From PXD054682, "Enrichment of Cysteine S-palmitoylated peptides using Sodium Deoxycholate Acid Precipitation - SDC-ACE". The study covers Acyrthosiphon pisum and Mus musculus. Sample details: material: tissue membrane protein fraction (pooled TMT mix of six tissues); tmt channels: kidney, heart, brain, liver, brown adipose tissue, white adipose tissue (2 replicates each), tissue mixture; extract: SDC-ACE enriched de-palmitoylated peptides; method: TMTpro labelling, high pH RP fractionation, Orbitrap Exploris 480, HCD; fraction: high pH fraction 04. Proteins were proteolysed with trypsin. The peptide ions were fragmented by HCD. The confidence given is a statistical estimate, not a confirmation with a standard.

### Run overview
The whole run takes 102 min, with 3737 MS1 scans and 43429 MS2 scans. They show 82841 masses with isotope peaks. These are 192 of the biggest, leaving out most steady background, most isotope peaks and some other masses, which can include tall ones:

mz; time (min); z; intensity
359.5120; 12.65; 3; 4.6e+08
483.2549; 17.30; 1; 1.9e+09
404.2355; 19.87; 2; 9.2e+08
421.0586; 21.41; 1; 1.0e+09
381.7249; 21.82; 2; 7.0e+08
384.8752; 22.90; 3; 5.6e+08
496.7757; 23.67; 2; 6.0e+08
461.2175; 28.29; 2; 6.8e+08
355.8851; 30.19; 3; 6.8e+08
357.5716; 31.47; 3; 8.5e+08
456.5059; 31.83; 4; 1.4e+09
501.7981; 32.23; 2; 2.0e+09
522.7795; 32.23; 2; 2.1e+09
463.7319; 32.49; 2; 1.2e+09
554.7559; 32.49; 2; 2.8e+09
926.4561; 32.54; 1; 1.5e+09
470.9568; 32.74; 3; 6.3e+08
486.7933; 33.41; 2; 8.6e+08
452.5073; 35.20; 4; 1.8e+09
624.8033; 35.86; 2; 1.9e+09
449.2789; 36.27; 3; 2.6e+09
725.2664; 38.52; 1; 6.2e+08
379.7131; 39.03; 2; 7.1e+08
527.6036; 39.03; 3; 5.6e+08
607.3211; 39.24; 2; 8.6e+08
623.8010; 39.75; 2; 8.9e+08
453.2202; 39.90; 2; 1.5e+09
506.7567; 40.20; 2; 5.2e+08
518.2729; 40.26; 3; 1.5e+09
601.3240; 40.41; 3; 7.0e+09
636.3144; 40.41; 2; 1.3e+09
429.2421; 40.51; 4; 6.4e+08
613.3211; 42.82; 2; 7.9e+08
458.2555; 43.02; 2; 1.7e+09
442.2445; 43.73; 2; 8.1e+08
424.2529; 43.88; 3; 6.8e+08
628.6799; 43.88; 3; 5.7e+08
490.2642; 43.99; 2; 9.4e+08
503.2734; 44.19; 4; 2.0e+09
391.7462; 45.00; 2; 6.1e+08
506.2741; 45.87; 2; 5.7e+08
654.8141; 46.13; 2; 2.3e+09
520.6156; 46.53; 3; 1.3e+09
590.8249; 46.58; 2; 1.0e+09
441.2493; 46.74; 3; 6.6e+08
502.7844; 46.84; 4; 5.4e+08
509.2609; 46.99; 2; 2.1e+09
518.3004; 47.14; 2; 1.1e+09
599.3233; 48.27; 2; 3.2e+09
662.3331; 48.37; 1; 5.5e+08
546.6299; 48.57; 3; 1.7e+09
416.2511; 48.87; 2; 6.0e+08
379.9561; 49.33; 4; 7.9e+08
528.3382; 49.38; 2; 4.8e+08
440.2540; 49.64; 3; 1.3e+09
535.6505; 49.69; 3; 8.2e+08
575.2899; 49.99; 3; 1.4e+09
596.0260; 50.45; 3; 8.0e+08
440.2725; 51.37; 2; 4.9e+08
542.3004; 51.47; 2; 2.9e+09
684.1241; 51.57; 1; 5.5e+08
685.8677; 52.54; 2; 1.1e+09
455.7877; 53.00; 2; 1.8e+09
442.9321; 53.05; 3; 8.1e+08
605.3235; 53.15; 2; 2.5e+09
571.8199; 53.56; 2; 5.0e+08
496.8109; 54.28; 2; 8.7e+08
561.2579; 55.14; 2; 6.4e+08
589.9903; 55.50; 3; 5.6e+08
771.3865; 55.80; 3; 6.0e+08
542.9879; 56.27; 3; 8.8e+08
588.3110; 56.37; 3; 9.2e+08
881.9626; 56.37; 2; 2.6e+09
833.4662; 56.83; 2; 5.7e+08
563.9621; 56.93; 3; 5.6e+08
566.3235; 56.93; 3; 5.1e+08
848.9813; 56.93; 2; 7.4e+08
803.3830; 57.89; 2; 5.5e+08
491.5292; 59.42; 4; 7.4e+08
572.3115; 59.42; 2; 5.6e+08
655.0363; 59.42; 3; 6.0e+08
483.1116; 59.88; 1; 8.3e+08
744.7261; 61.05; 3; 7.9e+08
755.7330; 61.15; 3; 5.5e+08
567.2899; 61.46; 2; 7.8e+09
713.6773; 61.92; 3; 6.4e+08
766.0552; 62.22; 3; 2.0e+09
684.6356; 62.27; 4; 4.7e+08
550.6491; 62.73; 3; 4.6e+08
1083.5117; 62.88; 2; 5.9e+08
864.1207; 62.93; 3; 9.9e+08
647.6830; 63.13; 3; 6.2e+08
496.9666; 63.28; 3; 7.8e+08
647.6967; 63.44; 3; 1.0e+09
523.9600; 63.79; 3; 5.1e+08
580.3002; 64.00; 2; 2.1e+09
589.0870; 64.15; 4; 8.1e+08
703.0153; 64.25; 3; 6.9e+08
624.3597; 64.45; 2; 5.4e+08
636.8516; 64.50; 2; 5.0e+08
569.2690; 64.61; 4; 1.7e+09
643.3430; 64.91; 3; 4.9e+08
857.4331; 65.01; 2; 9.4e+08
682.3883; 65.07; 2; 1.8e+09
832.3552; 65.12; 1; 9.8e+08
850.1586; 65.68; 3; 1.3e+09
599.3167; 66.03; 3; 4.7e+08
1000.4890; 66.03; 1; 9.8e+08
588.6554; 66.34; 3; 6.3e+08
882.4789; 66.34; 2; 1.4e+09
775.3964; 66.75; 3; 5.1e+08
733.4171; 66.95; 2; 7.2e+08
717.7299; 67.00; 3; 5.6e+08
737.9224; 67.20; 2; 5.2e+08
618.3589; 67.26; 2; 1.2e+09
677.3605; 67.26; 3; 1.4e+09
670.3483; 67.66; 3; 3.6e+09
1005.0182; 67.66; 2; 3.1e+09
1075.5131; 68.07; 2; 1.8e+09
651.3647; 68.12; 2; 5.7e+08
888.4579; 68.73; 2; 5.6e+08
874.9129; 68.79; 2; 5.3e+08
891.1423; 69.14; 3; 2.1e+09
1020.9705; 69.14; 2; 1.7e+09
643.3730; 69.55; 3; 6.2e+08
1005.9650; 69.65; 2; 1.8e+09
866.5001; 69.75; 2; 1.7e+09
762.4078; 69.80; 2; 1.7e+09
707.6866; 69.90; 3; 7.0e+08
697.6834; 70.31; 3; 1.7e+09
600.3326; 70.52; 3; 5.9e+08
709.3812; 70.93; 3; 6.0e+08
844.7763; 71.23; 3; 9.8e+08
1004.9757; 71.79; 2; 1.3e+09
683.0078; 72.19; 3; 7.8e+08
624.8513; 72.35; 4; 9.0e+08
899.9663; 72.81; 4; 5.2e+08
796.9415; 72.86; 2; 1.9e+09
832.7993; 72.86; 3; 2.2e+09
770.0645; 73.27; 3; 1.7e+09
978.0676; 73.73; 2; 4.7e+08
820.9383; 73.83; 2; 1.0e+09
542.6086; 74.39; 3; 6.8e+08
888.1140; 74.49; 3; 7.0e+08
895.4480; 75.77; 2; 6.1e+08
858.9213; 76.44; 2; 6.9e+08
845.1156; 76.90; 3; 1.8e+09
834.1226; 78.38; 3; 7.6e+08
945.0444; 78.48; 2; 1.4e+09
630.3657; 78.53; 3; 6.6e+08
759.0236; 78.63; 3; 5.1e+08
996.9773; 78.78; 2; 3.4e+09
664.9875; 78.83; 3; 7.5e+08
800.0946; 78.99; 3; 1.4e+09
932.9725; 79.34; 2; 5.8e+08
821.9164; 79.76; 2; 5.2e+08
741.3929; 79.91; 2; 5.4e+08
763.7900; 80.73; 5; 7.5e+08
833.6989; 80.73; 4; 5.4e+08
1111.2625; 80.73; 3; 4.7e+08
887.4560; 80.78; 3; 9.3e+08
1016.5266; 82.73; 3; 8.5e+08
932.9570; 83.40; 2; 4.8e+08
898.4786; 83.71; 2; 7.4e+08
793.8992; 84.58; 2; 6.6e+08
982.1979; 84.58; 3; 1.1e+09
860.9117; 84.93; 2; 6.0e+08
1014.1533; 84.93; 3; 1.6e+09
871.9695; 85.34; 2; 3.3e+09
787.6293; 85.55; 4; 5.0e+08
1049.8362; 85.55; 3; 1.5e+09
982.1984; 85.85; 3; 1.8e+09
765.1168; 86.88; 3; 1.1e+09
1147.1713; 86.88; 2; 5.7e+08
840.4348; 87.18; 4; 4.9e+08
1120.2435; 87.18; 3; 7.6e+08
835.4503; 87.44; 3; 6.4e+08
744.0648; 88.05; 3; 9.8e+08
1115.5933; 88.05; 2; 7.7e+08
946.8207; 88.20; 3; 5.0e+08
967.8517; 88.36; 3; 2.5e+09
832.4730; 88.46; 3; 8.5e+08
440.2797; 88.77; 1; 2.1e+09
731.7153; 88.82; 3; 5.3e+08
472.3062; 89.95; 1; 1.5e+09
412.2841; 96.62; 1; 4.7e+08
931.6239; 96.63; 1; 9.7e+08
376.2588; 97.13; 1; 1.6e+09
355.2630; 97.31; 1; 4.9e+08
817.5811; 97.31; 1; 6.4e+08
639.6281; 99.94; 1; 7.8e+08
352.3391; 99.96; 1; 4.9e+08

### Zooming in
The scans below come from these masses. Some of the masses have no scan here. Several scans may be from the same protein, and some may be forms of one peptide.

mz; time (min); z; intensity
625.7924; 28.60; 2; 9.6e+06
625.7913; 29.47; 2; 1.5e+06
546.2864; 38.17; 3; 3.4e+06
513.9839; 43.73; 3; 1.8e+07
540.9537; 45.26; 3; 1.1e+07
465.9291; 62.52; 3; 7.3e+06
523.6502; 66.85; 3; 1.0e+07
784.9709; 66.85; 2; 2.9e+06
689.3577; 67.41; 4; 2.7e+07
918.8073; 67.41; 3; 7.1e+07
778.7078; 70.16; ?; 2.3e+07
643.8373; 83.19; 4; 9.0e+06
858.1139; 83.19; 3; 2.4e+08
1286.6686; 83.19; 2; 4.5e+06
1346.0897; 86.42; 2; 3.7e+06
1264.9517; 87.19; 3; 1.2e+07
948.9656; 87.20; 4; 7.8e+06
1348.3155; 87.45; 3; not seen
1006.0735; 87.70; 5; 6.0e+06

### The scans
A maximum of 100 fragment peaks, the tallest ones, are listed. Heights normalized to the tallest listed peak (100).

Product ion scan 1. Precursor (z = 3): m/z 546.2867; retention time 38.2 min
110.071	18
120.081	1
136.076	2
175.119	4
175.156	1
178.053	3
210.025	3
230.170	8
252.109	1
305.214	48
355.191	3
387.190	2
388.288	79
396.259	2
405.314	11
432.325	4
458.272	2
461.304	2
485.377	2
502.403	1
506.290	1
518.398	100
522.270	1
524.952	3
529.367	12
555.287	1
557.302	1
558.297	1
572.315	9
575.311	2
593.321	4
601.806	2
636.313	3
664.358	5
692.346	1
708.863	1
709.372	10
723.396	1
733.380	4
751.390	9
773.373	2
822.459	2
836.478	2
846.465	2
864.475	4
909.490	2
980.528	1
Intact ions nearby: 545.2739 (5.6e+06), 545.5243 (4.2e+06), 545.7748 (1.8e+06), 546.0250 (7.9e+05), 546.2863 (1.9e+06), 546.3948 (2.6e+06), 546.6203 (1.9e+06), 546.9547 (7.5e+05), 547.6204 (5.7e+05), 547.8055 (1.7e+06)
Top hit: (tmtpro)-GGSSASLHNSLM(ox)R
Assignment confidence: 99%
Fragment ions: y1 = 175.12; y4 = 522.27; y5 = 636.31; y6 = 773.37; y6++ = 387.19; b3 = 506.29; b4 = 593.32; b5 = 664.36; b6 = 751.39; b7 = 864.48; b9++ = 558.30; b10++ = 601.81; y4-CH4SO = 458.27; y5-CH4SO = 572.32; y6-CH4SO = 709.37; y6-CH4SO++ = 355.19; y7-CH4SO = 822.46; y8-CH4SO = 909.49; y9-CH4SO = 980.53; b4-H2O = 575.31; b6-H2O = 733.38; b7-H2O = 846.47; a6 = 723.40; a7 = 836.48; precursor-CH4SO+++ = 524.95; imm(H) = 110.07; tag ion = 305.21

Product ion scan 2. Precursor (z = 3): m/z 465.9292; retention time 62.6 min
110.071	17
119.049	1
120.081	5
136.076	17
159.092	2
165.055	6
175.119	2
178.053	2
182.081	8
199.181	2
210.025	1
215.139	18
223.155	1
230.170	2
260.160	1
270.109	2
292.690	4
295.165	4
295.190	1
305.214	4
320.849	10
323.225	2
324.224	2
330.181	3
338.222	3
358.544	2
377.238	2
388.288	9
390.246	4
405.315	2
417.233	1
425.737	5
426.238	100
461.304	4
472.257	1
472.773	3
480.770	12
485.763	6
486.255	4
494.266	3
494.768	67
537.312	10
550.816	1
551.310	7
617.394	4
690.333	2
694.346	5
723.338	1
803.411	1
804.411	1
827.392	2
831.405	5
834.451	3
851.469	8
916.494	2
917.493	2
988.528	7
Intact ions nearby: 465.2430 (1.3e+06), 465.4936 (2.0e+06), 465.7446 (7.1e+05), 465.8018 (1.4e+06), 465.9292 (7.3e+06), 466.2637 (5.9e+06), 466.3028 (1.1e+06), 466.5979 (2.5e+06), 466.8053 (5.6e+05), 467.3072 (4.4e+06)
Top hit: (tmtpro)-QRFDHILY
Assignment confidence: 98%
Fragment ions: y1 = 182.08; y2 = 295.17; b2++ = 295.19; b4 = 851.47; b4++ = 426.24; b5 = 988.53; b5++ = 494.77; b6++ = 551.31; b4-NH3 = 834.45; b4-H2O++ = 417.23; b5-H2O++ = 485.76; b5-NH3++ = 486.26; imm(H) = 110.07; imm(F) = 120.08; imm(Y) = 136.08; tag ion = 305.21

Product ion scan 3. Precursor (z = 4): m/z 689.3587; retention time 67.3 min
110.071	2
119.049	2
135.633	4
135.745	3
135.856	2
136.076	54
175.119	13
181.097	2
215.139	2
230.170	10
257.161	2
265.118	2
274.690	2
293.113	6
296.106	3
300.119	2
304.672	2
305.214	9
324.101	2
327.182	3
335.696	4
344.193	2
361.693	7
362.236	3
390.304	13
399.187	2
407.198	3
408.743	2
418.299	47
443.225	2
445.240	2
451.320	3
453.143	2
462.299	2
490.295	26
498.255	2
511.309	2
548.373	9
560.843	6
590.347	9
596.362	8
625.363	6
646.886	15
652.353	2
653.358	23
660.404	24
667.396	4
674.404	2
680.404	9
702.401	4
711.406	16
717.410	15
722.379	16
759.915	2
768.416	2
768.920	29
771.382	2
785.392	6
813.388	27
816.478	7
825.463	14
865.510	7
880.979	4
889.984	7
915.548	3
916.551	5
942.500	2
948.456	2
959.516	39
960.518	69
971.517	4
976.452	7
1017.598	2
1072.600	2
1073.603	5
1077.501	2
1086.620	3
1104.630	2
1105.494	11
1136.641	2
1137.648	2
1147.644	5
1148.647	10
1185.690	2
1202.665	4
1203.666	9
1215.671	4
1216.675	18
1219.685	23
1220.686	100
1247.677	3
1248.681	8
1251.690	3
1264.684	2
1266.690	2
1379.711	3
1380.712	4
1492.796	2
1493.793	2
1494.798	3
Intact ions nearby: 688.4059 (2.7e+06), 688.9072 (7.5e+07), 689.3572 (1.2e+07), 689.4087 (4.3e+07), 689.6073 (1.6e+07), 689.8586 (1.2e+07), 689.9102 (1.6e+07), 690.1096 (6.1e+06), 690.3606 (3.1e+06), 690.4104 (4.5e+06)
Top hit: (tmtpro)-GQYC(cam)YELDETAVRPGYPK(tmtpro)
Assignment confidence: 99%
Fragment ions: y1 = 451.32; y2 = 548.37; y2++ = 274.69; y5 = 865.51; y6++ = 511.31; y7++ = 560.84; y8++ = 596.36; y9++ = 646.89; y10++ = 711.41; y11++ = 768.92; y12++ = 825.46; y13++ = 889.98; y14++ = 971.52; b1 = 362.24; b2 = 490.30; b3 = 653.36; b4 = 813.39; b5 = 976.45; b6 = 1105.49; y10-H2O++ = 702.40; y11-H2O++ = 759.92; y13-H2O++ = 880.98; a2 = 462.30; a3 = 625.36; a4 = 785.39; a5 = 948.46; a6 = 1077.50; C(cam)YE internal = 453.14; imm(Y) = 136.08; tag ion = 305.21
Apparently also in the isolation window: (tmtpro)-LPSDVVTSVR, 2+, precursor 688.91. Ions: y1 = 175.12; y6 = 660.40; b4 = 717.41; b5 = 816.48; b6 = 915.55; y9 = 959.52

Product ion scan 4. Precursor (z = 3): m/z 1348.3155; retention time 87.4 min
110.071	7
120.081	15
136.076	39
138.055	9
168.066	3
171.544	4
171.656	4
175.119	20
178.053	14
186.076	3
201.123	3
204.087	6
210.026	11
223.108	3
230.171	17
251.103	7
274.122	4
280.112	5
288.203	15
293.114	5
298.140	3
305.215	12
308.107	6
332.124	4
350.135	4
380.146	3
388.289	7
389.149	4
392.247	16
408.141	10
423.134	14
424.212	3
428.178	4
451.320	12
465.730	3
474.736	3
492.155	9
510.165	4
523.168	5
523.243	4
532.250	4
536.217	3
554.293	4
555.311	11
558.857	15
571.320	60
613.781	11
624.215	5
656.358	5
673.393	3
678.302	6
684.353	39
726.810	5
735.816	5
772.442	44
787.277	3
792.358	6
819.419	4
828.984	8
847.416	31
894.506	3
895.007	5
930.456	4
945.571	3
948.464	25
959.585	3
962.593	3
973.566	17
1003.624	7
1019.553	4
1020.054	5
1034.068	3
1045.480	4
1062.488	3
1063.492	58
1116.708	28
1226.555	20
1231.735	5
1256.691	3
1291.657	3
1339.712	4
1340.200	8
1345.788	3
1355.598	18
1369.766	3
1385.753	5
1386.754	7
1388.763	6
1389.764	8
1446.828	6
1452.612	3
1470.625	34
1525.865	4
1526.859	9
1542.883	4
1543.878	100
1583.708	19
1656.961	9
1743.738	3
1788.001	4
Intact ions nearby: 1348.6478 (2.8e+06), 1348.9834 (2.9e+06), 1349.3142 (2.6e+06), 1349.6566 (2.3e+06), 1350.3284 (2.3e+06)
Top hit: (tmtpro)-SYEYTDYEDLC(cam)FDSYMIPTNDLK(tmtpro)PGELR
Assignment confidence: 99%
Fragment ions: y1 = 175.12; y2 = 288.20; y5 = 571.32; y6 = 1003.62; y7 = 1116.71; y7++ = 558.86; y8 = 1231.74; y9 = 1345.79; y9++ = 673.39; y10 = 1446.83; y11 = 1543.88; y11++ = 772.44; y12 = 1656.96; y12++ = 828.98; y13 = 1788.00; y13++ = 894.51; y15++ = 1019.55; b1 = 392.25; b2 = 555.31; b3 = 684.35; b4 = 847.42; b5 = 948.46; b6 = 1063.49; b7 = 1226.56; b8 = 1355.60; b9 = 1470.63; b10 = 1583.71; b11 = 1743.74; y5-NH3 = 554.29; y11-H2O = 1525.87; y11-NH3 = 1526.86; b5-H2O = 930.46; b6-H2O = 1045.48; b9-H2O = 1452.61; a3 = 656.36; a4 = 819.42; SY-CO internal = 223.11; SY internal = 251.10; LC(cam) internal = 274.12; C(cam)F-CO internal = 280.11; YE internal = 293.11; C(cam)F internal = 308.11; FDS-H2O internal = 332.12; FDS internal = 350.14; YTD internal = 380.15; DLC(cam) internal = 389.15; DYE internal = 408.14; C(cam)FD internal = 423.13; PTND internal = 428.18; C(cam)FDS internal = 510.17; DYED internal = 523.17; DLC(cam)F internal = 536.22; PTNDLK(tmtpro) internal = 973.57; imm(F) = 120.08; imm(Y) = 136.08; tag ion = 305.22; y13++ 13C = 895.01; y15++ 13C = 1020.05

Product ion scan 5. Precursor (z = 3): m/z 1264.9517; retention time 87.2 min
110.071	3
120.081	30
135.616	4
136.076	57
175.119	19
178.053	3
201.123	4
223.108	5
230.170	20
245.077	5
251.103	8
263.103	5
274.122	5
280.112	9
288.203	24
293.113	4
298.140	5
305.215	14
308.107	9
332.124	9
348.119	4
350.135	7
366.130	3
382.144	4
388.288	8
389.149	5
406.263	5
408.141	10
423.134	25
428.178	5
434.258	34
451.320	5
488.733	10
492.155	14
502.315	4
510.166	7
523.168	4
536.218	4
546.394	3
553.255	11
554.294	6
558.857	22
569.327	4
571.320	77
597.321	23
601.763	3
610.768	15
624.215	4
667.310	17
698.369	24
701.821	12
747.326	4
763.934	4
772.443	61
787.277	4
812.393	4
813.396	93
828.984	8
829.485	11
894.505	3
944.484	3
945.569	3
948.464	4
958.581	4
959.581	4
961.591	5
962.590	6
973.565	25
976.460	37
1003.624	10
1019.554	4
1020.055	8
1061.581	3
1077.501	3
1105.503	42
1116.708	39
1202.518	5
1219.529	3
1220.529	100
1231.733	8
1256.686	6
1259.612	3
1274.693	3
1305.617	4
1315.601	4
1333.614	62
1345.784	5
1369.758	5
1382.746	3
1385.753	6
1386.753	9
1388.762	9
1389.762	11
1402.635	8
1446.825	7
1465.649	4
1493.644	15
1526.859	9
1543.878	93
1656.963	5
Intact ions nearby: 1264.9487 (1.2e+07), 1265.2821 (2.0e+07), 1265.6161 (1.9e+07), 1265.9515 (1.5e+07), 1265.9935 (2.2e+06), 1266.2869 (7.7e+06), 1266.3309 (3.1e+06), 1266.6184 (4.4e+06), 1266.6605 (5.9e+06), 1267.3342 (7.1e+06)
Relative to scan 4, the neutral mass is about 250.09 Da lighter. Shared peaks include that scan's y9, y10, y11, y11++, y12, y12++, y13++ and y15++. Shifted by that mass: scan 4's b3 to 434.26 (b1 here), b4 to 597.32 (b2 here), b5 to 698.37 (b3 here), b6 to 813.40 (b4 here), b7 to 976.46 (b5 here).
Top hit: (tmtpro)-EYTDYEDLC(cam)FDSYMIPTNDLK(tmtpro)PGELR
Assignment confidence: 99%
Fragment ions: y1 = 175.12; y2 = 288.20; y5 = 571.32; y6 = 1003.62; y6++ = 502.32; y7 = 1116.71; y7++ = 558.86; y8 = 1231.73; y9 = 1345.78; y10 = 1446.83; y11 = 1543.88; y11++ = 772.44; y12 = 1656.96; y12++ = 828.98; y13++ = 894.51; y15++ = 1019.55; b1 = 434.26; b2 = 597.32; b3 = 698.37; b4 = 813.40; b5 = 976.46; b6 = 1105.50; b7 = 1220.53; b8 = 1333.61; b9 = 1493.64; y5-NH3 = 554.29; y11-NH3 = 1526.86; y11-NH3++ = 763.93; b7-H2O = 1202.52; b8-H2O = 1315.60; a1 = 406.26; a2 = 569.33; a5 = 948.46; a6 = 1077.50; a8 = 1305.62; a9 = 1465.65; SY-CO internal = 223.11; ED internal = 245.08; SY internal = 251.10; FD internal = 263.10; LC(cam) internal = 274.12; C(cam)F-CO internal = 280.11; YE internal = 293.11; C(cam)F internal = 308.11; FDS-H2O internal = 332.12; DSY-H2O internal = 348.12; FDS internal = 350.14; DSY internal = 366.13; SYM internal = 382.14; DLC(cam) internal = 389.15; DYE internal = 408.14; C(cam)FD internal = 423.13; PTND internal = 428.18; C(cam)FDS internal = 510.17; DYED internal = 523.17; DLC(cam)F internal = 536.22; LK(tmtpro) internal = 546.39; PTNDLK(tmtpro) internal = 973.57; imm(F) = 120.08; imm(Y) = 136.08; tag ion = 305.22; y12++ 13C = 829.49; y15++ 13C = 1020.06

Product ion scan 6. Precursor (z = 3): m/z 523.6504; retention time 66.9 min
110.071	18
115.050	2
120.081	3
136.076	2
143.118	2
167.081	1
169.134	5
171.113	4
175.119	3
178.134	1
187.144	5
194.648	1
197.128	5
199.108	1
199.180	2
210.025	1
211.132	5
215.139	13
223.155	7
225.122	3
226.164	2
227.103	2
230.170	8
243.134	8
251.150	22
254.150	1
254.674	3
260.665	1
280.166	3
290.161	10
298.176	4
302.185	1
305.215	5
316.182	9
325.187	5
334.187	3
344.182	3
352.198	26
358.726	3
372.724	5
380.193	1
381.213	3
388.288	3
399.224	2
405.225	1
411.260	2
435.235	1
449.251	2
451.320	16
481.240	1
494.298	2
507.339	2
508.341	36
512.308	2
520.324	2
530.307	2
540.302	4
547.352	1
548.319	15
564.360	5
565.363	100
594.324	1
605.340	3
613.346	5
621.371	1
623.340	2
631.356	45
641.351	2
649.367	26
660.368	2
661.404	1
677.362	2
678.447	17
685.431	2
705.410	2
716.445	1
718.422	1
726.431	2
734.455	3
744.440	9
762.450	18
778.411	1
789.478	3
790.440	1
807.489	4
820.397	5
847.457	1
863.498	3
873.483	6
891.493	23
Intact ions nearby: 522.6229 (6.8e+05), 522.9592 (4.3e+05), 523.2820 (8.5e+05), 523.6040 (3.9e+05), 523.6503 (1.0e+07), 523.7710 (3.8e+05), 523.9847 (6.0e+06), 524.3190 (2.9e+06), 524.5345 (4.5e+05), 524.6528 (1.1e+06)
Top hit: HLTPVTLELGGK(tmtpro)
Assignment confidence: 99%
Fragment ions: y1 = 451.32; y1++ = 226.16; y2 = 508.34; y2++ = 254.67; y3 = 565.36; y4 = 678.45; y5 = 807.49; y11++ = 716.45; b2 = 251.15; b3 = 352.20; b4 = 449.25; b5 = 548.32; b6 = 649.37; b6++ = 325.19; b7 = 762.45; b8 = 891.49; y3-H2O = 547.35; y5-H2O = 789.48; b3-H2O = 334.19; b5-H2O = 530.31; b6-H2O = 631.36; b6-H2O++ = 316.18; b7-H2O = 744.44; b7-H2O++ = 372.72; b8-H2O = 873.48; a2 = 223.16; a5 = 520.32; a6 = 621.37; a7 = 734.46; a8 = 863.50; GG internal = 115.05; LG-CO internal = 143.12; PV-CO internal = 169.13; LG internal = 171.11; LT-CO internal = 187.14; PV internal = 197.13; TP internal = 199.11; LT internal = 215.14; LE-H2O internal = 225.12; LE internal = 243.13; TPV-H2O internal = 280.17; TPV internal = 298.18; TLE internal = 344.18; TPVT internal = 399.22; LTPV internal = 411.26; PVTLE internal = 540.30; imm(H) = 110.07; tag ion = 305.22

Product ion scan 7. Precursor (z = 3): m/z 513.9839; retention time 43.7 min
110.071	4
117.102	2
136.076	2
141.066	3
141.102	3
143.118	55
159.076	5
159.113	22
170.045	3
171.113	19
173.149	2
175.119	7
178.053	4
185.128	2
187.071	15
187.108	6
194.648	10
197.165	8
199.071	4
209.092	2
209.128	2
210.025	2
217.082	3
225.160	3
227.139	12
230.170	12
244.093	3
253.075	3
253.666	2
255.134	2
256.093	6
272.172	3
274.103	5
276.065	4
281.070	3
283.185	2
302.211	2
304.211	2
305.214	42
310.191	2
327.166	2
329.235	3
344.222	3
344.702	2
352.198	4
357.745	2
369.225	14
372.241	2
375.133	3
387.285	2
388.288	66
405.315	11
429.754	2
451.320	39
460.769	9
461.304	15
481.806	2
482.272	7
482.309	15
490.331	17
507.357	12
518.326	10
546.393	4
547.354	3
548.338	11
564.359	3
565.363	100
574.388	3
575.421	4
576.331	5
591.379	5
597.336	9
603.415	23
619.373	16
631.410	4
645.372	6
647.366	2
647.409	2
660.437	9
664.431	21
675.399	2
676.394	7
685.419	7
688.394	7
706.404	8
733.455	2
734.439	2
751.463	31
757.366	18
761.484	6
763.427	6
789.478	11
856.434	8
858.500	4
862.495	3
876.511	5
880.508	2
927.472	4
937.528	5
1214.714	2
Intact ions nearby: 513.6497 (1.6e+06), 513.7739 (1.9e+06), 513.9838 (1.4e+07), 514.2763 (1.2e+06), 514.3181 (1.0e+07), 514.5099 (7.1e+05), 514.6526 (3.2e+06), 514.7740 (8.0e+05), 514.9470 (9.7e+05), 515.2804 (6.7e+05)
Top hit: GLK(tmtpro)GESVNK(tmtpro)
Assignment confidence: 99%
Fragment ions: y1 = 451.32; y2 = 565.36; y2++ = 283.19; y3 = 664.43; y4 = 751.46; y5 = 880.51; y6 = 937.53; y7++ = 685.42; b2 = 171.11; b3 = 603.42; b3++ = 302.21; b4 = 660.44; b5 = 789.48; b6 = 876.51; y2-H2O = 547.35; y2-NH3 = 548.34; y3-NH3 = 647.41; y4-H2O = 733.46; y4-NH3 = 734.44; y5-H2O = 862.50; b6-H2O = 858.50; b6-H2O++ = 429.75; a2 = 143.12; a3 = 575.42; a5 = 761.48; GE-CO internal = 159.08; SV-CO internal = 159.11; GE internal = 187.07; SV internal = 187.11; ES-H2O internal = 199.07; ES internal = 217.08; GES-H2O internal = 256.09; GES internal = 274.10; K(tmtpro)G internal = 490.33; LK(tmtpro) internal = 546.39; K(tmtpro)GE internal = 619.37; K(tmtpro)GES internal = 706.40; tag ion = 305.21

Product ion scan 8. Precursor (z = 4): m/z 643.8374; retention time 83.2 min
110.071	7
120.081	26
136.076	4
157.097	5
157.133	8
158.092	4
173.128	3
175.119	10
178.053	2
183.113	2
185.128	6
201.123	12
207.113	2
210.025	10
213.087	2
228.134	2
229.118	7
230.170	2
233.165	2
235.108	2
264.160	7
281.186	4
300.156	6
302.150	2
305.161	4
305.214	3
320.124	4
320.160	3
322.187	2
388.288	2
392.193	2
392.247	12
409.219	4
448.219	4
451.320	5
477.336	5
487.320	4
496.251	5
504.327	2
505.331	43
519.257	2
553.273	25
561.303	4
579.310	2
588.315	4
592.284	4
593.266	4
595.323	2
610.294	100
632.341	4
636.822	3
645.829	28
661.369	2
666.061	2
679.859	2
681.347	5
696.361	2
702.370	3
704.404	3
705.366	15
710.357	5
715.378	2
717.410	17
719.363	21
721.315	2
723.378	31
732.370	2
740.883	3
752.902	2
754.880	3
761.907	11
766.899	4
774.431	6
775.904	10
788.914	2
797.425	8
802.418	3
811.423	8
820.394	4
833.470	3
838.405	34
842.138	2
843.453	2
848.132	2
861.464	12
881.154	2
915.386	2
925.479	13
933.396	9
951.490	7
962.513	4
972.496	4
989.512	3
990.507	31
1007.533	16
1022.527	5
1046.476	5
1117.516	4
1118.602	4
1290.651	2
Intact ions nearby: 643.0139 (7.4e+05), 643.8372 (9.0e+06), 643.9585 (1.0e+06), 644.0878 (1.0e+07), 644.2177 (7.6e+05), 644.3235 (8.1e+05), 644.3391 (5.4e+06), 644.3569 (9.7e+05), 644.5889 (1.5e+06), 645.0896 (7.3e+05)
Top hit: SIPDGSEK(tmtpro)GDFIALDLGGSSFR
Assignment confidence: 99%
Fragment ions: y1 = 175.12; y2 = 322.19; y3 = 409.22; y4 = 496.25; y5 = 553.27; y6 = 610.29; y7 = 723.38; y8 = 838.41; y9 = 951.49; y10 = 1022.53; b2 = 201.12; b8 = 1118.60; b9++ = 588.32; b10 = 1290.65; b10++ = 645.83; b11++ = 719.36; b12++ = 775.90; b13++ = 811.42; b15++ = 925.48; y1-NH3 = 158.09; y2-NH3 = 305.16; y3-NH3 = 392.19; y6-H2O = 592.28; y6-NH3 = 593.27; y7-H2O = 705.37; y8-H2O = 820.39; b2-H2O = 183.11; b9-H2O++ = 579.31; b10-H2O++ = 636.82; b11-H2O++ = 710.36; b12-H2O++ = 766.90; b13-H2O++ = 802.42; a2 = 173.13; IA-CO internal = 157.13; IA internal = 185.13; SF-CO internal = 207.11; PD internal = 213.09; LGG internal = 228.13; LD internal = 229.12; SF internal = 235.11; ALD internal = 300.16; GDF internal = 320.12; imm(F) = 120.08; tag ion = 305.21

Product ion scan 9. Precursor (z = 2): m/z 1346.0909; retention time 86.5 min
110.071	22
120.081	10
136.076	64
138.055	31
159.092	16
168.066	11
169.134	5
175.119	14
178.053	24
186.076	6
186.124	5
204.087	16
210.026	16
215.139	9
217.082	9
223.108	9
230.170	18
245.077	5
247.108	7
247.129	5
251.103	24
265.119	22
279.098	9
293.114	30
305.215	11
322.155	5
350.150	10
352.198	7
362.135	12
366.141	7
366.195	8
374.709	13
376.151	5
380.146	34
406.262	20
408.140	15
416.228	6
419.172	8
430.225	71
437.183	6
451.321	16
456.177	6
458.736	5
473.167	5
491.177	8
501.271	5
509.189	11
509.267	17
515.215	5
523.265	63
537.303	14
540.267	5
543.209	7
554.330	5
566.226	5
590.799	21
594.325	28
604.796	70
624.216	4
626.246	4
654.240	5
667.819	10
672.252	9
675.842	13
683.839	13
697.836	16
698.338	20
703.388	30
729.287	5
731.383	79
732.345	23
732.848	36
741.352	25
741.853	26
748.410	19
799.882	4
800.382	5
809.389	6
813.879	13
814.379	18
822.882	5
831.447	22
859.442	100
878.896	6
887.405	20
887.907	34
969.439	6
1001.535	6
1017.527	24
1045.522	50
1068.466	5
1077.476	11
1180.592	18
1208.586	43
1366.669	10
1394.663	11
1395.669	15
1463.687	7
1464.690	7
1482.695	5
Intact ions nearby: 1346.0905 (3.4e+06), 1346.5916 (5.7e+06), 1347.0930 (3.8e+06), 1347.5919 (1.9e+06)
Top hit: (tmtpro)-TMGHQWYWSYEYTDYEDL
Assignment confidence: 99%
Fragment ions: y2 = 247.13; b1 = 406.26; b2 = 537.30; b3 = 594.33; b4 = 731.38; b5 = 859.44; b6 = 1045.52; b7 = 1208.59; b8 = 1394.66; b9++ = 741.35; b10++ = 822.88; b11++ = 887.41; b9-H2O = 1463.69; b9-H2O++ = 732.35; b10-H2O++ = 813.88; b11-NH3++ = 878.90; b14-NH3++ = 1068.47; a4 = 703.39; a5 = 831.45; a6 = 1017.53; a7 = 1180.59; a8 = 1366.67; SYE-H2O internal = 362.14; SYE internal = 380.15; DYE internal = 408.14; YWS-H2O internal = 419.17; YWS internal = 437.18; YEY internal = 456.18; EYTD internal = 509.19; SYEY internal = 543.21; WSYE internal = 566.23; imm(H) = 110.07; imm(Y) = 136.08; imm(W) = 159.09; tag ion = 305.22; b9-H2O++ 13C = 732.85; b9++ 13C = 741.85; b10-H2O++ 13C = 814.38; b11++ 13C = 887.91; b8 13C = 1395.67; b9-H2O 13C = 1464.69

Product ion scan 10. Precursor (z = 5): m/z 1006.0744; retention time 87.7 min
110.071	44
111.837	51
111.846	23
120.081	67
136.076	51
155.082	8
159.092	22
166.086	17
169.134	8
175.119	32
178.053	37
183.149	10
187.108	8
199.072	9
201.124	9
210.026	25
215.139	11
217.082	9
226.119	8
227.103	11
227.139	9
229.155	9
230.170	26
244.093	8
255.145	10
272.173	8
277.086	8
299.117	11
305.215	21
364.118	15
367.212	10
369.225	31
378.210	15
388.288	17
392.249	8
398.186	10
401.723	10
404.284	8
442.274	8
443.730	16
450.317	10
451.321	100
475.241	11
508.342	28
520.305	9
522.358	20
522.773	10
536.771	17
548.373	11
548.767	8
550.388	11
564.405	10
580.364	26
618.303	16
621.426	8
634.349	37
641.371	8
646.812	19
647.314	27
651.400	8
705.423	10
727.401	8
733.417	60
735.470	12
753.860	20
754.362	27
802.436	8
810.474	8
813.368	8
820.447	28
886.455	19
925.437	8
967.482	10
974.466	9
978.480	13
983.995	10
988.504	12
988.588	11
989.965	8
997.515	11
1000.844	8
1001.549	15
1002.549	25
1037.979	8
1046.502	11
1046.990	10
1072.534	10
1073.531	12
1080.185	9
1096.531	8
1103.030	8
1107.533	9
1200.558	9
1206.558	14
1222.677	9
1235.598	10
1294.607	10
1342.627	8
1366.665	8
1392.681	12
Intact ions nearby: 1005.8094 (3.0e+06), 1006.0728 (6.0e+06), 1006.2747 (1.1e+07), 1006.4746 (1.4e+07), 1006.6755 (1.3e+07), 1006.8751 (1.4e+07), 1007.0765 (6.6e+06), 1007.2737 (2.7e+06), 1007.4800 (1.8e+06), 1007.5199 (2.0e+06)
Top hit: (tmtpro)-SQNVSM(ox)ESEVYDTPENIVHGSGSQLFDHVAEC(cam)LGDFM(ox)EK(tmtpro)
Assignment confidence: 90%
Fragment ions: y1 = 451.32; y2 = 580.36; y3 = 727.40; y21++ = 1342.63; b1 = 392.25; b2 = 520.31; b3 = 634.35; b4 = 733.42; b5 = 820.45; b6 = 967.48; b7 = 1096.53; y4-CH4SO = 810.47; b5-H2O = 802.44; b9-H2O = 1294.61; a4 = 705.42; SM(ox)E internal = 364.12; imm(H) = 110.07; imm(F) = 120.08; imm(Y) = 136.08; tag ion = 305.22

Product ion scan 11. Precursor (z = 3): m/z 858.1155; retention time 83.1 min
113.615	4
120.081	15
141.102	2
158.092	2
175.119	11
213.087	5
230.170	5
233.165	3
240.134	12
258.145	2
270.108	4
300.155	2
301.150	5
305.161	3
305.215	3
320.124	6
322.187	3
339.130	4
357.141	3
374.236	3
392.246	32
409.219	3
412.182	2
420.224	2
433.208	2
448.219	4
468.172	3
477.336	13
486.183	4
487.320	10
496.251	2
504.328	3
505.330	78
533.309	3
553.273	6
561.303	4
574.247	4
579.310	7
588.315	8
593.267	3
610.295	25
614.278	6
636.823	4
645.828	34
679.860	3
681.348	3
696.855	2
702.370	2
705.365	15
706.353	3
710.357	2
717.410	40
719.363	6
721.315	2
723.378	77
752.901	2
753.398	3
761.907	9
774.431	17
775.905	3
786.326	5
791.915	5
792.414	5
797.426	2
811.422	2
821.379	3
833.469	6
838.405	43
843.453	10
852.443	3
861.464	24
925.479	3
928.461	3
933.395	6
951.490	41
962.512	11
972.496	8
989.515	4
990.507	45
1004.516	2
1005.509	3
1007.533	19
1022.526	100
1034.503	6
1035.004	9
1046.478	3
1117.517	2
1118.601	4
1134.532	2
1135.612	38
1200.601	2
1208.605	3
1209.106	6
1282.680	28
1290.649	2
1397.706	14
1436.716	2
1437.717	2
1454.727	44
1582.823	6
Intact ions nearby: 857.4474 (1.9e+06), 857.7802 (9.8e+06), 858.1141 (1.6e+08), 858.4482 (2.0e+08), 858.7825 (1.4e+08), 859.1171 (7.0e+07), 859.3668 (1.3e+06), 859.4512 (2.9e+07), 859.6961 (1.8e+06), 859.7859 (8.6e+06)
The same neutral mass as scan 8, at another charge and at about the same time. Shared peaks include scan 8's y3, y4, y5, y6, y7, y8, y9 and y10.
Top hit: SIPDGSEK(tmtpro)GDFIALDLGGSSFR
Assignment confidence: 99%
Fragment ions: y1 = 175.12; y2 = 322.19; y3 = 409.22; y4 = 496.25; y5 = 553.27; y6 = 610.30; y7 = 723.38; y8 = 838.41; y9 = 951.49; y10 = 1022.53; y11 = 1135.61; y12 = 1282.68; y13 = 1397.71; y14 = 1454.73; b8 = 1118.60; b9++ = 588.32; b10 = 1290.65; b10++ = 645.83; b11 = 1437.72; b11++ = 719.36; b12++ = 775.91; b13++ = 811.42; b15++ = 925.48; y1-NH3 = 158.09; y2-NH3 = 305.16; y6-NH3 = 593.27; y7-H2O = 705.37; y7-NH3 = 706.35; y8-NH3 = 821.38; y10-H2O = 1004.52; y10-NH3 = 1005.51; y14-H2O = 1436.72; b9-H2O++ = 579.31; b10-H2O++ = 636.82; b11-H2O++ = 710.36; precursor-NH3+++ = 852.44; PD internal = 213.09; PDG internal = 270.11; ALD internal = 300.16; GDF internal = 320.12; PDGS internal = 357.14; GDFI internal = 433.21; PDGSE internal = 486.18; imm(F) = 120.08; tag ion = 305.22

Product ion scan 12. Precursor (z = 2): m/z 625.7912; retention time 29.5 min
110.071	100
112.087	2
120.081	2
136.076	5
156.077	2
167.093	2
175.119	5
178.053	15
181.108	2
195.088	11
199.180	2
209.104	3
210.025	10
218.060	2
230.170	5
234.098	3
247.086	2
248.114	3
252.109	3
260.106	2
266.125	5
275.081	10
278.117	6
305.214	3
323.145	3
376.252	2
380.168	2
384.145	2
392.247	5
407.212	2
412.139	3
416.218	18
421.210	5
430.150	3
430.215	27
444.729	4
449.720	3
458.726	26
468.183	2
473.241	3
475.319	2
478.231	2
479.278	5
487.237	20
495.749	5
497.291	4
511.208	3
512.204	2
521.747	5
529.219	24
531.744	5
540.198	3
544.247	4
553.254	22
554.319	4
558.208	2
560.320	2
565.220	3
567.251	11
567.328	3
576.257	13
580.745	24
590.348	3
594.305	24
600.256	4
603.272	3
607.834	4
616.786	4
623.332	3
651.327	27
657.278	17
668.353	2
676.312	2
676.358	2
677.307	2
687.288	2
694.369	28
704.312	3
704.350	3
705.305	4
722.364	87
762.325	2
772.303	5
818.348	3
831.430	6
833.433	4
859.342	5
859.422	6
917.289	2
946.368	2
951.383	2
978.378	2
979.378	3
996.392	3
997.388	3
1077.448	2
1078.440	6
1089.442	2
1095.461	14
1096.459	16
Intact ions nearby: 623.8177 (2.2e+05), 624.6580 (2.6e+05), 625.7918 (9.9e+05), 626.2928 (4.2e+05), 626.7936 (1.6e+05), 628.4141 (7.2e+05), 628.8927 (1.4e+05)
Top hit: (tmtpro)-SSDGAHGGC(cam)V
Assignment confidence: 99%
Fragment ions: y2 = 278.12; y5 = 529.22; y6 = 600.26; y7 = 657.28; y8 = 772.30; y9 = 859.34; b1 = 392.25; b2 = 479.28; b3 = 594.31; b4 = 651.33; b5 = 722.36; b6 = 859.42; b6++ = 430.22; b7++ = 458.73; b8++ = 487.24; b9++ = 567.25; y2-H2O = 260.11; b5-H2O = 704.35; b6-H2O++ = 421.21; b7-H2O++ = 449.72; b8-H2O++ = 478.23; a4 = 623.33; a5 = 694.37; a6 = 831.43; precursor-H2O++ = 616.79; HG-CO internal = 167.09; AH-CO internal = 181.11; HG internal = 195.09; AH internal = 209.10; GC(cam) internal = 218.06; HGG internal = 252.11; GAH internal = 266.13; GGC(cam) internal = 275.08; GAHG internal = 323.15; HGGC(cam) internal = 412.14; imm(H) = 110.07; tag ion = 305.21

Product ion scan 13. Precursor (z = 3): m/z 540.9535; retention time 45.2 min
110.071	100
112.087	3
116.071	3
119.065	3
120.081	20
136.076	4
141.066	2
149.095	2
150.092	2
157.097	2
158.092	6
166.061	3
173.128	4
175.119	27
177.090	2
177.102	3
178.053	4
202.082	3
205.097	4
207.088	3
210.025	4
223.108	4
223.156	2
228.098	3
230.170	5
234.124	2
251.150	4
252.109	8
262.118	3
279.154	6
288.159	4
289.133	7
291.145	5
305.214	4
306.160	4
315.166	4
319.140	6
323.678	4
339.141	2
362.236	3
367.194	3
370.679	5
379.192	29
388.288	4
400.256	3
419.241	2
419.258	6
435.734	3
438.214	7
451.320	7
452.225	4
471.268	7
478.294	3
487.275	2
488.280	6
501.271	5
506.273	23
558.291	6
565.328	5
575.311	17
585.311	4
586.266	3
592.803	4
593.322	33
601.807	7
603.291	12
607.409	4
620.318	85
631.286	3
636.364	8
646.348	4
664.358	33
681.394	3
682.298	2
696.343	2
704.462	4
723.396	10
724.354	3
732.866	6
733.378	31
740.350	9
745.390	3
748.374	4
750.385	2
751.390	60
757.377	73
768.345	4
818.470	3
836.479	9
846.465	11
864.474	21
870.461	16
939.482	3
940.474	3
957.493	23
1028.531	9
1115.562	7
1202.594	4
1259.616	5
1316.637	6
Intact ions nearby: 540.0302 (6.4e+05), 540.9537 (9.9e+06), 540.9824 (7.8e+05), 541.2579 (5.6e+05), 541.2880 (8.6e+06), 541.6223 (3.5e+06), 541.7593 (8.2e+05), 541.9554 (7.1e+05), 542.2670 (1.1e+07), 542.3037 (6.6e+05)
Compared with scan 1, this peptide measures about 16.00 Da lighter. Recurring here: that scan's b4, b5, b6, b7, b9++, b10++ and y1. Moved by the same mass, divided by the ion's charge: that scan's y4 to 506.27, y5 to 620.32, y6 to 757.38, y6++ to 379.19.
Top hit: (tmtpro)-GGSSASLHNSLMR
Assignment confidence: 99%
Fragment ions: y1 = 175.12; y2 = 306.16; y3 = 419.24; y4 = 506.27; y5 = 620.32; y6 = 757.38; y6++ = 379.19; y7 = 870.46; y7++ = 435.73; y8 = 957.49; y9 = 1028.53; y12 = 1259.62; b1 = 362.24; b2 = 419.26; b4 = 593.32; b5 = 664.36; b6 = 751.39; b7 = 864.47; b8++ = 501.27; b9++ = 558.29; b10++ = 601.81; y1-NH3 = 158.09; y2-NH3 = 289.13; y5-NH3 = 603.29; y6-NH3 = 740.35; y6-NH3++ = 370.68; y8-H2O = 939.48; y8-NH3 = 940.47; b3-H2O = 488.28; b4-H2O = 575.31; b5-H2O = 646.35; b6-H2O = 733.38; b7-H2O = 846.47; b10-H2O++ = 592.80; a3 = 478.29; a4 = 565.33; a5 = 636.36; a6 = 723.40; a7 = 836.48; NS internal = 202.08; LH-CO internal = 223.16; LH internal = 251.15; HN internal = 252.11; NSL internal = 315.17; HNS internal = 339.14; SLHN internal = 452.23; imm(H) = 110.07; imm(R-NH3) = 112.09; tag ion = 305.21

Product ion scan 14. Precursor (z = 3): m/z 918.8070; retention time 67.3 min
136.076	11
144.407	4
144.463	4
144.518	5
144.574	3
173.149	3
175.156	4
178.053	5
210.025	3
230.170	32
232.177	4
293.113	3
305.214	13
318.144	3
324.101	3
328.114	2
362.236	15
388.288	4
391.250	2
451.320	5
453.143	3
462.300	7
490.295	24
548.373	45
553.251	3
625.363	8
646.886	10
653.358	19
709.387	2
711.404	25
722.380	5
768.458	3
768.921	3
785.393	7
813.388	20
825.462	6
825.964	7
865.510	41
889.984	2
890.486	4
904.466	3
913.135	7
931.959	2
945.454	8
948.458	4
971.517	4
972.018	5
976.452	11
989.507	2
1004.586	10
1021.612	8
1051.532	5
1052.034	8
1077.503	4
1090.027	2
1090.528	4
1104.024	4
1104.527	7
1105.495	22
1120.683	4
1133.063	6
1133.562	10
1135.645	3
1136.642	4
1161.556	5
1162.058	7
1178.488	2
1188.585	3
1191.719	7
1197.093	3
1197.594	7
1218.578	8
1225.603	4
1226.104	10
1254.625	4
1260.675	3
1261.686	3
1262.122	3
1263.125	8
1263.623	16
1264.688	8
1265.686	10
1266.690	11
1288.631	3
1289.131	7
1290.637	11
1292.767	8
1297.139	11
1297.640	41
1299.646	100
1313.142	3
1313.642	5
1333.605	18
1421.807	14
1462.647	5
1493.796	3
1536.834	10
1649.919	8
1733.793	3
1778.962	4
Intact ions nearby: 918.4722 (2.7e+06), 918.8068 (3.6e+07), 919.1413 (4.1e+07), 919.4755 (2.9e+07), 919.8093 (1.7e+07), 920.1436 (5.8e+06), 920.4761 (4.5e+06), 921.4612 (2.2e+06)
Same neutral mass as scan 3, in a different charge state and at about the same time. Recurring here: that scan's y2, y5, y9++, y10++, y11++, y12++, y13++ and y14++.
Top hit: (tmtpro)-GQYC(cam)YELDETAVRPGYPK(tmtpro)
Assignment confidence: 99%
Fragment ions: y1 = 451.32; y2 = 548.37; y4 = 768.46; y5 = 865.51; y6 = 1021.61; y7 = 1120.68; y8 = 1191.72; y9 = 1292.77; y9++ = 646.89; y10 = 1421.81; y10++ = 711.40; y11 = 1536.83; y11++ = 768.92; y12 = 1649.92; y12++ = 825.46; y13 = 1778.96; y13++ = 889.98; y14++ = 971.52; y15++ = 1051.53; y16++ = 1133.06; y17++ = 1197.09; b1 = 362.24; b2 = 490.30; b3 = 653.36; b4 = 813.39; b5 = 976.45; b6 = 1105.50; b7 = 1218.58; b8 = 1333.61; b9 = 1462.65; b12 = 1733.79; b13++ = 945.45; b16++ = 1104.02; y6-NH3 = 1004.59; y17-NH3++ = 1188.59; a2 = 462.30; a3 = 625.36; a4 = 785.39; a5 = 948.46; a6 = 1077.50; precursor-NH3+++ = 913.14; YE internal = 293.11; PGY internal = 318.14; YC(cam) internal = 324.10; C(cam)YE internal = 453.14; imm(Y) = 136.08; tag ion = 305.21; y12++ 13C = 825.96; y13++ 13C = 890.49; y14++ 13C = 972.02; y15++ 13C = 1052.03; b16++ 13C = 1104.53; y16++ 13C = 1133.56; y17++ 13C = 1197.59

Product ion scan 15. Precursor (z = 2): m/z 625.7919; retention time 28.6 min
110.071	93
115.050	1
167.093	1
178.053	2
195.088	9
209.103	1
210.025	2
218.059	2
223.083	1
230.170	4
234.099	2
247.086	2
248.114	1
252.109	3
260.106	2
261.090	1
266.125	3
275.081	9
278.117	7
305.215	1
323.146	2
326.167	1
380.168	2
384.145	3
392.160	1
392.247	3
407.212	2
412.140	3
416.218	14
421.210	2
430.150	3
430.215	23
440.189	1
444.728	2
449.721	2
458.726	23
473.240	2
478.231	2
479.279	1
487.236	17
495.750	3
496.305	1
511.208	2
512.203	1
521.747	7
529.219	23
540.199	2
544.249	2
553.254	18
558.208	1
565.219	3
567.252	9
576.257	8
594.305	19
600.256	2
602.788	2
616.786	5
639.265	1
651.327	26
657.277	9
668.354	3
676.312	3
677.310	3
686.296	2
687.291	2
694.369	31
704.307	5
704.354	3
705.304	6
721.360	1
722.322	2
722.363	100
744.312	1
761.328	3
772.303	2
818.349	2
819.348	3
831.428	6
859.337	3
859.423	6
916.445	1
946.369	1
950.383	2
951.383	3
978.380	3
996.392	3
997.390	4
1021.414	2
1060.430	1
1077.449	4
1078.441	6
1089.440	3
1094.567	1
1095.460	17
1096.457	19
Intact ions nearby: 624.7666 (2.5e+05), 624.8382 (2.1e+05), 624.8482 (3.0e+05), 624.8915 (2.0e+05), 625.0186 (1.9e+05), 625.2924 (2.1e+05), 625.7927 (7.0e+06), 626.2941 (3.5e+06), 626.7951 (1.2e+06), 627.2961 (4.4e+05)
Same precursor as scan 12. Recurring here: scan 12's b8++, b9++, y2, y5, y6, y7, y8 and y9.
Top hit: (tmtpro)-SSDGAHGGC(cam)V
Assignment confidence: 99%
Fragment ions: y2 = 278.12; y4 = 392.16; y5 = 529.22; y6 = 600.26; y7 = 657.28; y8 = 772.30; y9 = 859.34; b1 = 392.25; b2 = 479.28; b3 = 594.31; b4 = 651.33; b5 = 722.36; b6 = 859.42; b6++ = 430.22; b7 = 916.45; b7++ = 458.73; b8++ = 487.24; b9++ = 567.25; y2-H2O = 260.11; b5-H2O = 704.35; b6-H2O++ = 421.21; b7-H2O++ = 449.72; b8-H2O++ = 478.23; a5 = 694.37; a6 = 831.43; precursor-H2O++ = 616.79; GG internal = 115.05; HG-CO internal = 167.09; HG internal = 195.09; AH internal = 209.10; GC(cam) internal = 218.06; HGG internal = 252.11; GAH internal = 266.13; GGC(cam) internal = 275.08; GAHG internal = 323.15; HGGC(cam) internal = 412.14; imm(H) = 110.07; tag ion = 305.22

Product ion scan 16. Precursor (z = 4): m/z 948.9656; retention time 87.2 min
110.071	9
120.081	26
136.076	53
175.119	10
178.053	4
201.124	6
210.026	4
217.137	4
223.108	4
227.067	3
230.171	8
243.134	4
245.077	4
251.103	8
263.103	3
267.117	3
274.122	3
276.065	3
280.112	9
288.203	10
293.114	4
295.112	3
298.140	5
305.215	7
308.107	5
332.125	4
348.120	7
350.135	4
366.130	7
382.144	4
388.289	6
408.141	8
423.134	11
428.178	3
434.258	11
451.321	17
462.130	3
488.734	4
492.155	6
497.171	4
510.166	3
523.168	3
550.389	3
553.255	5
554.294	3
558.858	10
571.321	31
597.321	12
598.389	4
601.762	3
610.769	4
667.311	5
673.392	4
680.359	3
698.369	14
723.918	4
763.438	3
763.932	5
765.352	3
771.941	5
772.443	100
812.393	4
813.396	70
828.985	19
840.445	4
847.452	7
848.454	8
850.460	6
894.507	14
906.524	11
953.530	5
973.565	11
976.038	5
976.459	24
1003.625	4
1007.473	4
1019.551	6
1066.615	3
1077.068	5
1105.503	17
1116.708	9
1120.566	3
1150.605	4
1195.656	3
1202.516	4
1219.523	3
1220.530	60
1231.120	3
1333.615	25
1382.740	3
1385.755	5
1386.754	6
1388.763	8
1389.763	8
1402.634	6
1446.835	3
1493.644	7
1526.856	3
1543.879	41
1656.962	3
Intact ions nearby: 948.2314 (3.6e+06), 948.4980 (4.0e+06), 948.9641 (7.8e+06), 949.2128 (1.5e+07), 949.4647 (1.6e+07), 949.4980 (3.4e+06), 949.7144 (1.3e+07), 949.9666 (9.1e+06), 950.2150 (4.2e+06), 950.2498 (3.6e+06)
Same neutral mass as scan 5, at another charge and at about the same time. Recurring here: that scan's y7++, y10, y11, y11++, y12, y12++, y13++ and y15++.
Top hit: (tmtpro)-EYTDYEDLC(cam)FDSYMIPTNDLK(tmtpro)PGELR
Assignment confidence: 99%
Fragment ions: y1 = 175.12; y2 = 288.20; y5 = 571.32; y6 = 1003.63; y7 = 1116.71; y7++ = 558.86; y9++ = 673.39; y10 = 1446.84; y10++ = 723.92; y11 = 1543.88; y11++ = 772.44; y12 = 1656.96; y12++ = 828.99; y13++ = 894.51; y14++ = 976.04; y15++ = 1019.55; y16++ = 1077.07; y17++ = 1150.61; b1 = 434.26; b2 = 597.32; b3 = 698.37; b4 = 813.40; b5 = 976.46; b6 = 1105.50; b7 = 1220.53; b8 = 1333.62; b9 = 1493.64; y5-NH3 = 554.29; y11-NH3 = 1526.86; y11-H2O++ = 763.44; y11-NH3++ = 763.93; b3-H2O = 680.36; b7-H2O = 1202.52; SY-CO internal = 223.11; ED-H2O internal = 227.07; EL internal = 243.13; ED internal = 245.08; SY internal = 251.10; FD internal = 263.10; YM-CO internal = 267.12; LC(cam) internal = 274.12; C(cam)F-CO internal = 280.11; YE internal = 293.11; YM internal = 295.11; C(cam)F internal = 308.11; FDS-H2O internal = 332.13; DSY-H2O internal = 348.12; FDS internal = 350.14; DSY internal = 366.13; SYM internal = 382.14; DYE internal = 408.14; C(cam)FD internal = 423.13; PTND internal = 428.18; DSYM internal = 497.17; C(cam)FDS internal = 510.17; DYED internal = 523.17; PTNDLK(tmtpro) internal = 973.57; imm(F) = 120.08; imm(Y) = 136.08; tag ion = 305.22

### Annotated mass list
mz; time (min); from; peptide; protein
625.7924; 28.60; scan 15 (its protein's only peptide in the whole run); (tmtpro)-SSDGAHGGC(cam)V; Dtna (rests on one peptide)
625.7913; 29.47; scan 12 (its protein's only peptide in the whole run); (tmtpro)-SSDGAHGGC(cam)V; Dtna (rests on one peptide)
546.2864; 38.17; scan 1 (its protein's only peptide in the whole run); (tmtpro)-GGSSASLHNSLM(ox)R; Slc24a2 (rests on one peptide)
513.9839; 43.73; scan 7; GLK(tmtpro)GESVNK(tmtpro); Aldh3a2
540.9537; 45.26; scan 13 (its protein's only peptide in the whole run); (tmtpro)-GGSSASLHNSLMR; Slc24a2 (rests on one peptide)
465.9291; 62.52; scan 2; (tmtpro)-QRFDHILY; Aldh3a2
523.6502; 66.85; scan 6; HLTPVTLELGGK(tmtpro); Aldh3a2 (or a close relative)
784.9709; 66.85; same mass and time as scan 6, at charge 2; HLTPVTLELGGK(tmtpro); Aldh3a2 (or a close relative)
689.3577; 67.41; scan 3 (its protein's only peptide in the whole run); (tmtpro)-GQYC(cam)YELDETAVRPGYPK(tmtpro); Vtn (rests on one peptide)
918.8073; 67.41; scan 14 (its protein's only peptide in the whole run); (tmtpro)-GQYC(cam)YELDETAVRPGYPK(tmtpro); Vtn (rests on one peptide)
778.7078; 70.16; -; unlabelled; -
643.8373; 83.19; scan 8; SIPDGSEK(tmtpro)GDFIALDLGGSSFR; Hk1
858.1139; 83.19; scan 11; SIPDGSEK(tmtpro)GDFIALDLGGSSFR; Hk1
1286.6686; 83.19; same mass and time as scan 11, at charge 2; SIPDGSEK(tmtpro)GDFIALDLGGSSFR; Hk1
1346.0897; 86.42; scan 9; (tmtpro)-TMGHQWYWSYEYTDYEDL; Mtco2
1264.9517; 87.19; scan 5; (tmtpro)-EYTDYEDLC(cam)FDSYMIPTNDLK(tmtpro)PGELR; Mtco2
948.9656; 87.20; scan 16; (tmtpro)-EYTDYEDLC(cam)FDSYMIPTNDLK(tmtpro)PGELR; Mtco2
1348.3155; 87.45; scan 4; (tmtpro)-SYEYTDYEDLC(cam)FDSYMIPTNDLK(tmtpro)PGELR; Mtco2
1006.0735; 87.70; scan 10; (tmtpro)-SQNVSM(ox)ESEVYDTPENIVHGSGSQLFDHVAEC(cam)LGDFM(ox)EK(tmtpro); Hk1

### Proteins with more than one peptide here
- Scans 2, 6 and 7: 3 peptides of Aldehyde dehydrogenase family 3 member A2 (Aldh3a2, P47740). These scans cover residues 176-183, 200-211 and 429-437 of its 484 residues. 1 of the peptides could also come from a close relative.
- Scans 4, 5, 9 and 16: 3 peptides of Cytochrome c oxidase subunit 2 (Mtco2, P00405). These scans cover residues 99-134 of its 227 residues.
- Scans 8, 10 and 11: 2 peptides of Hexokinase-1 (Hk1, P17710). These scans cover residues 126-147 and 158-196 of its 974 residues.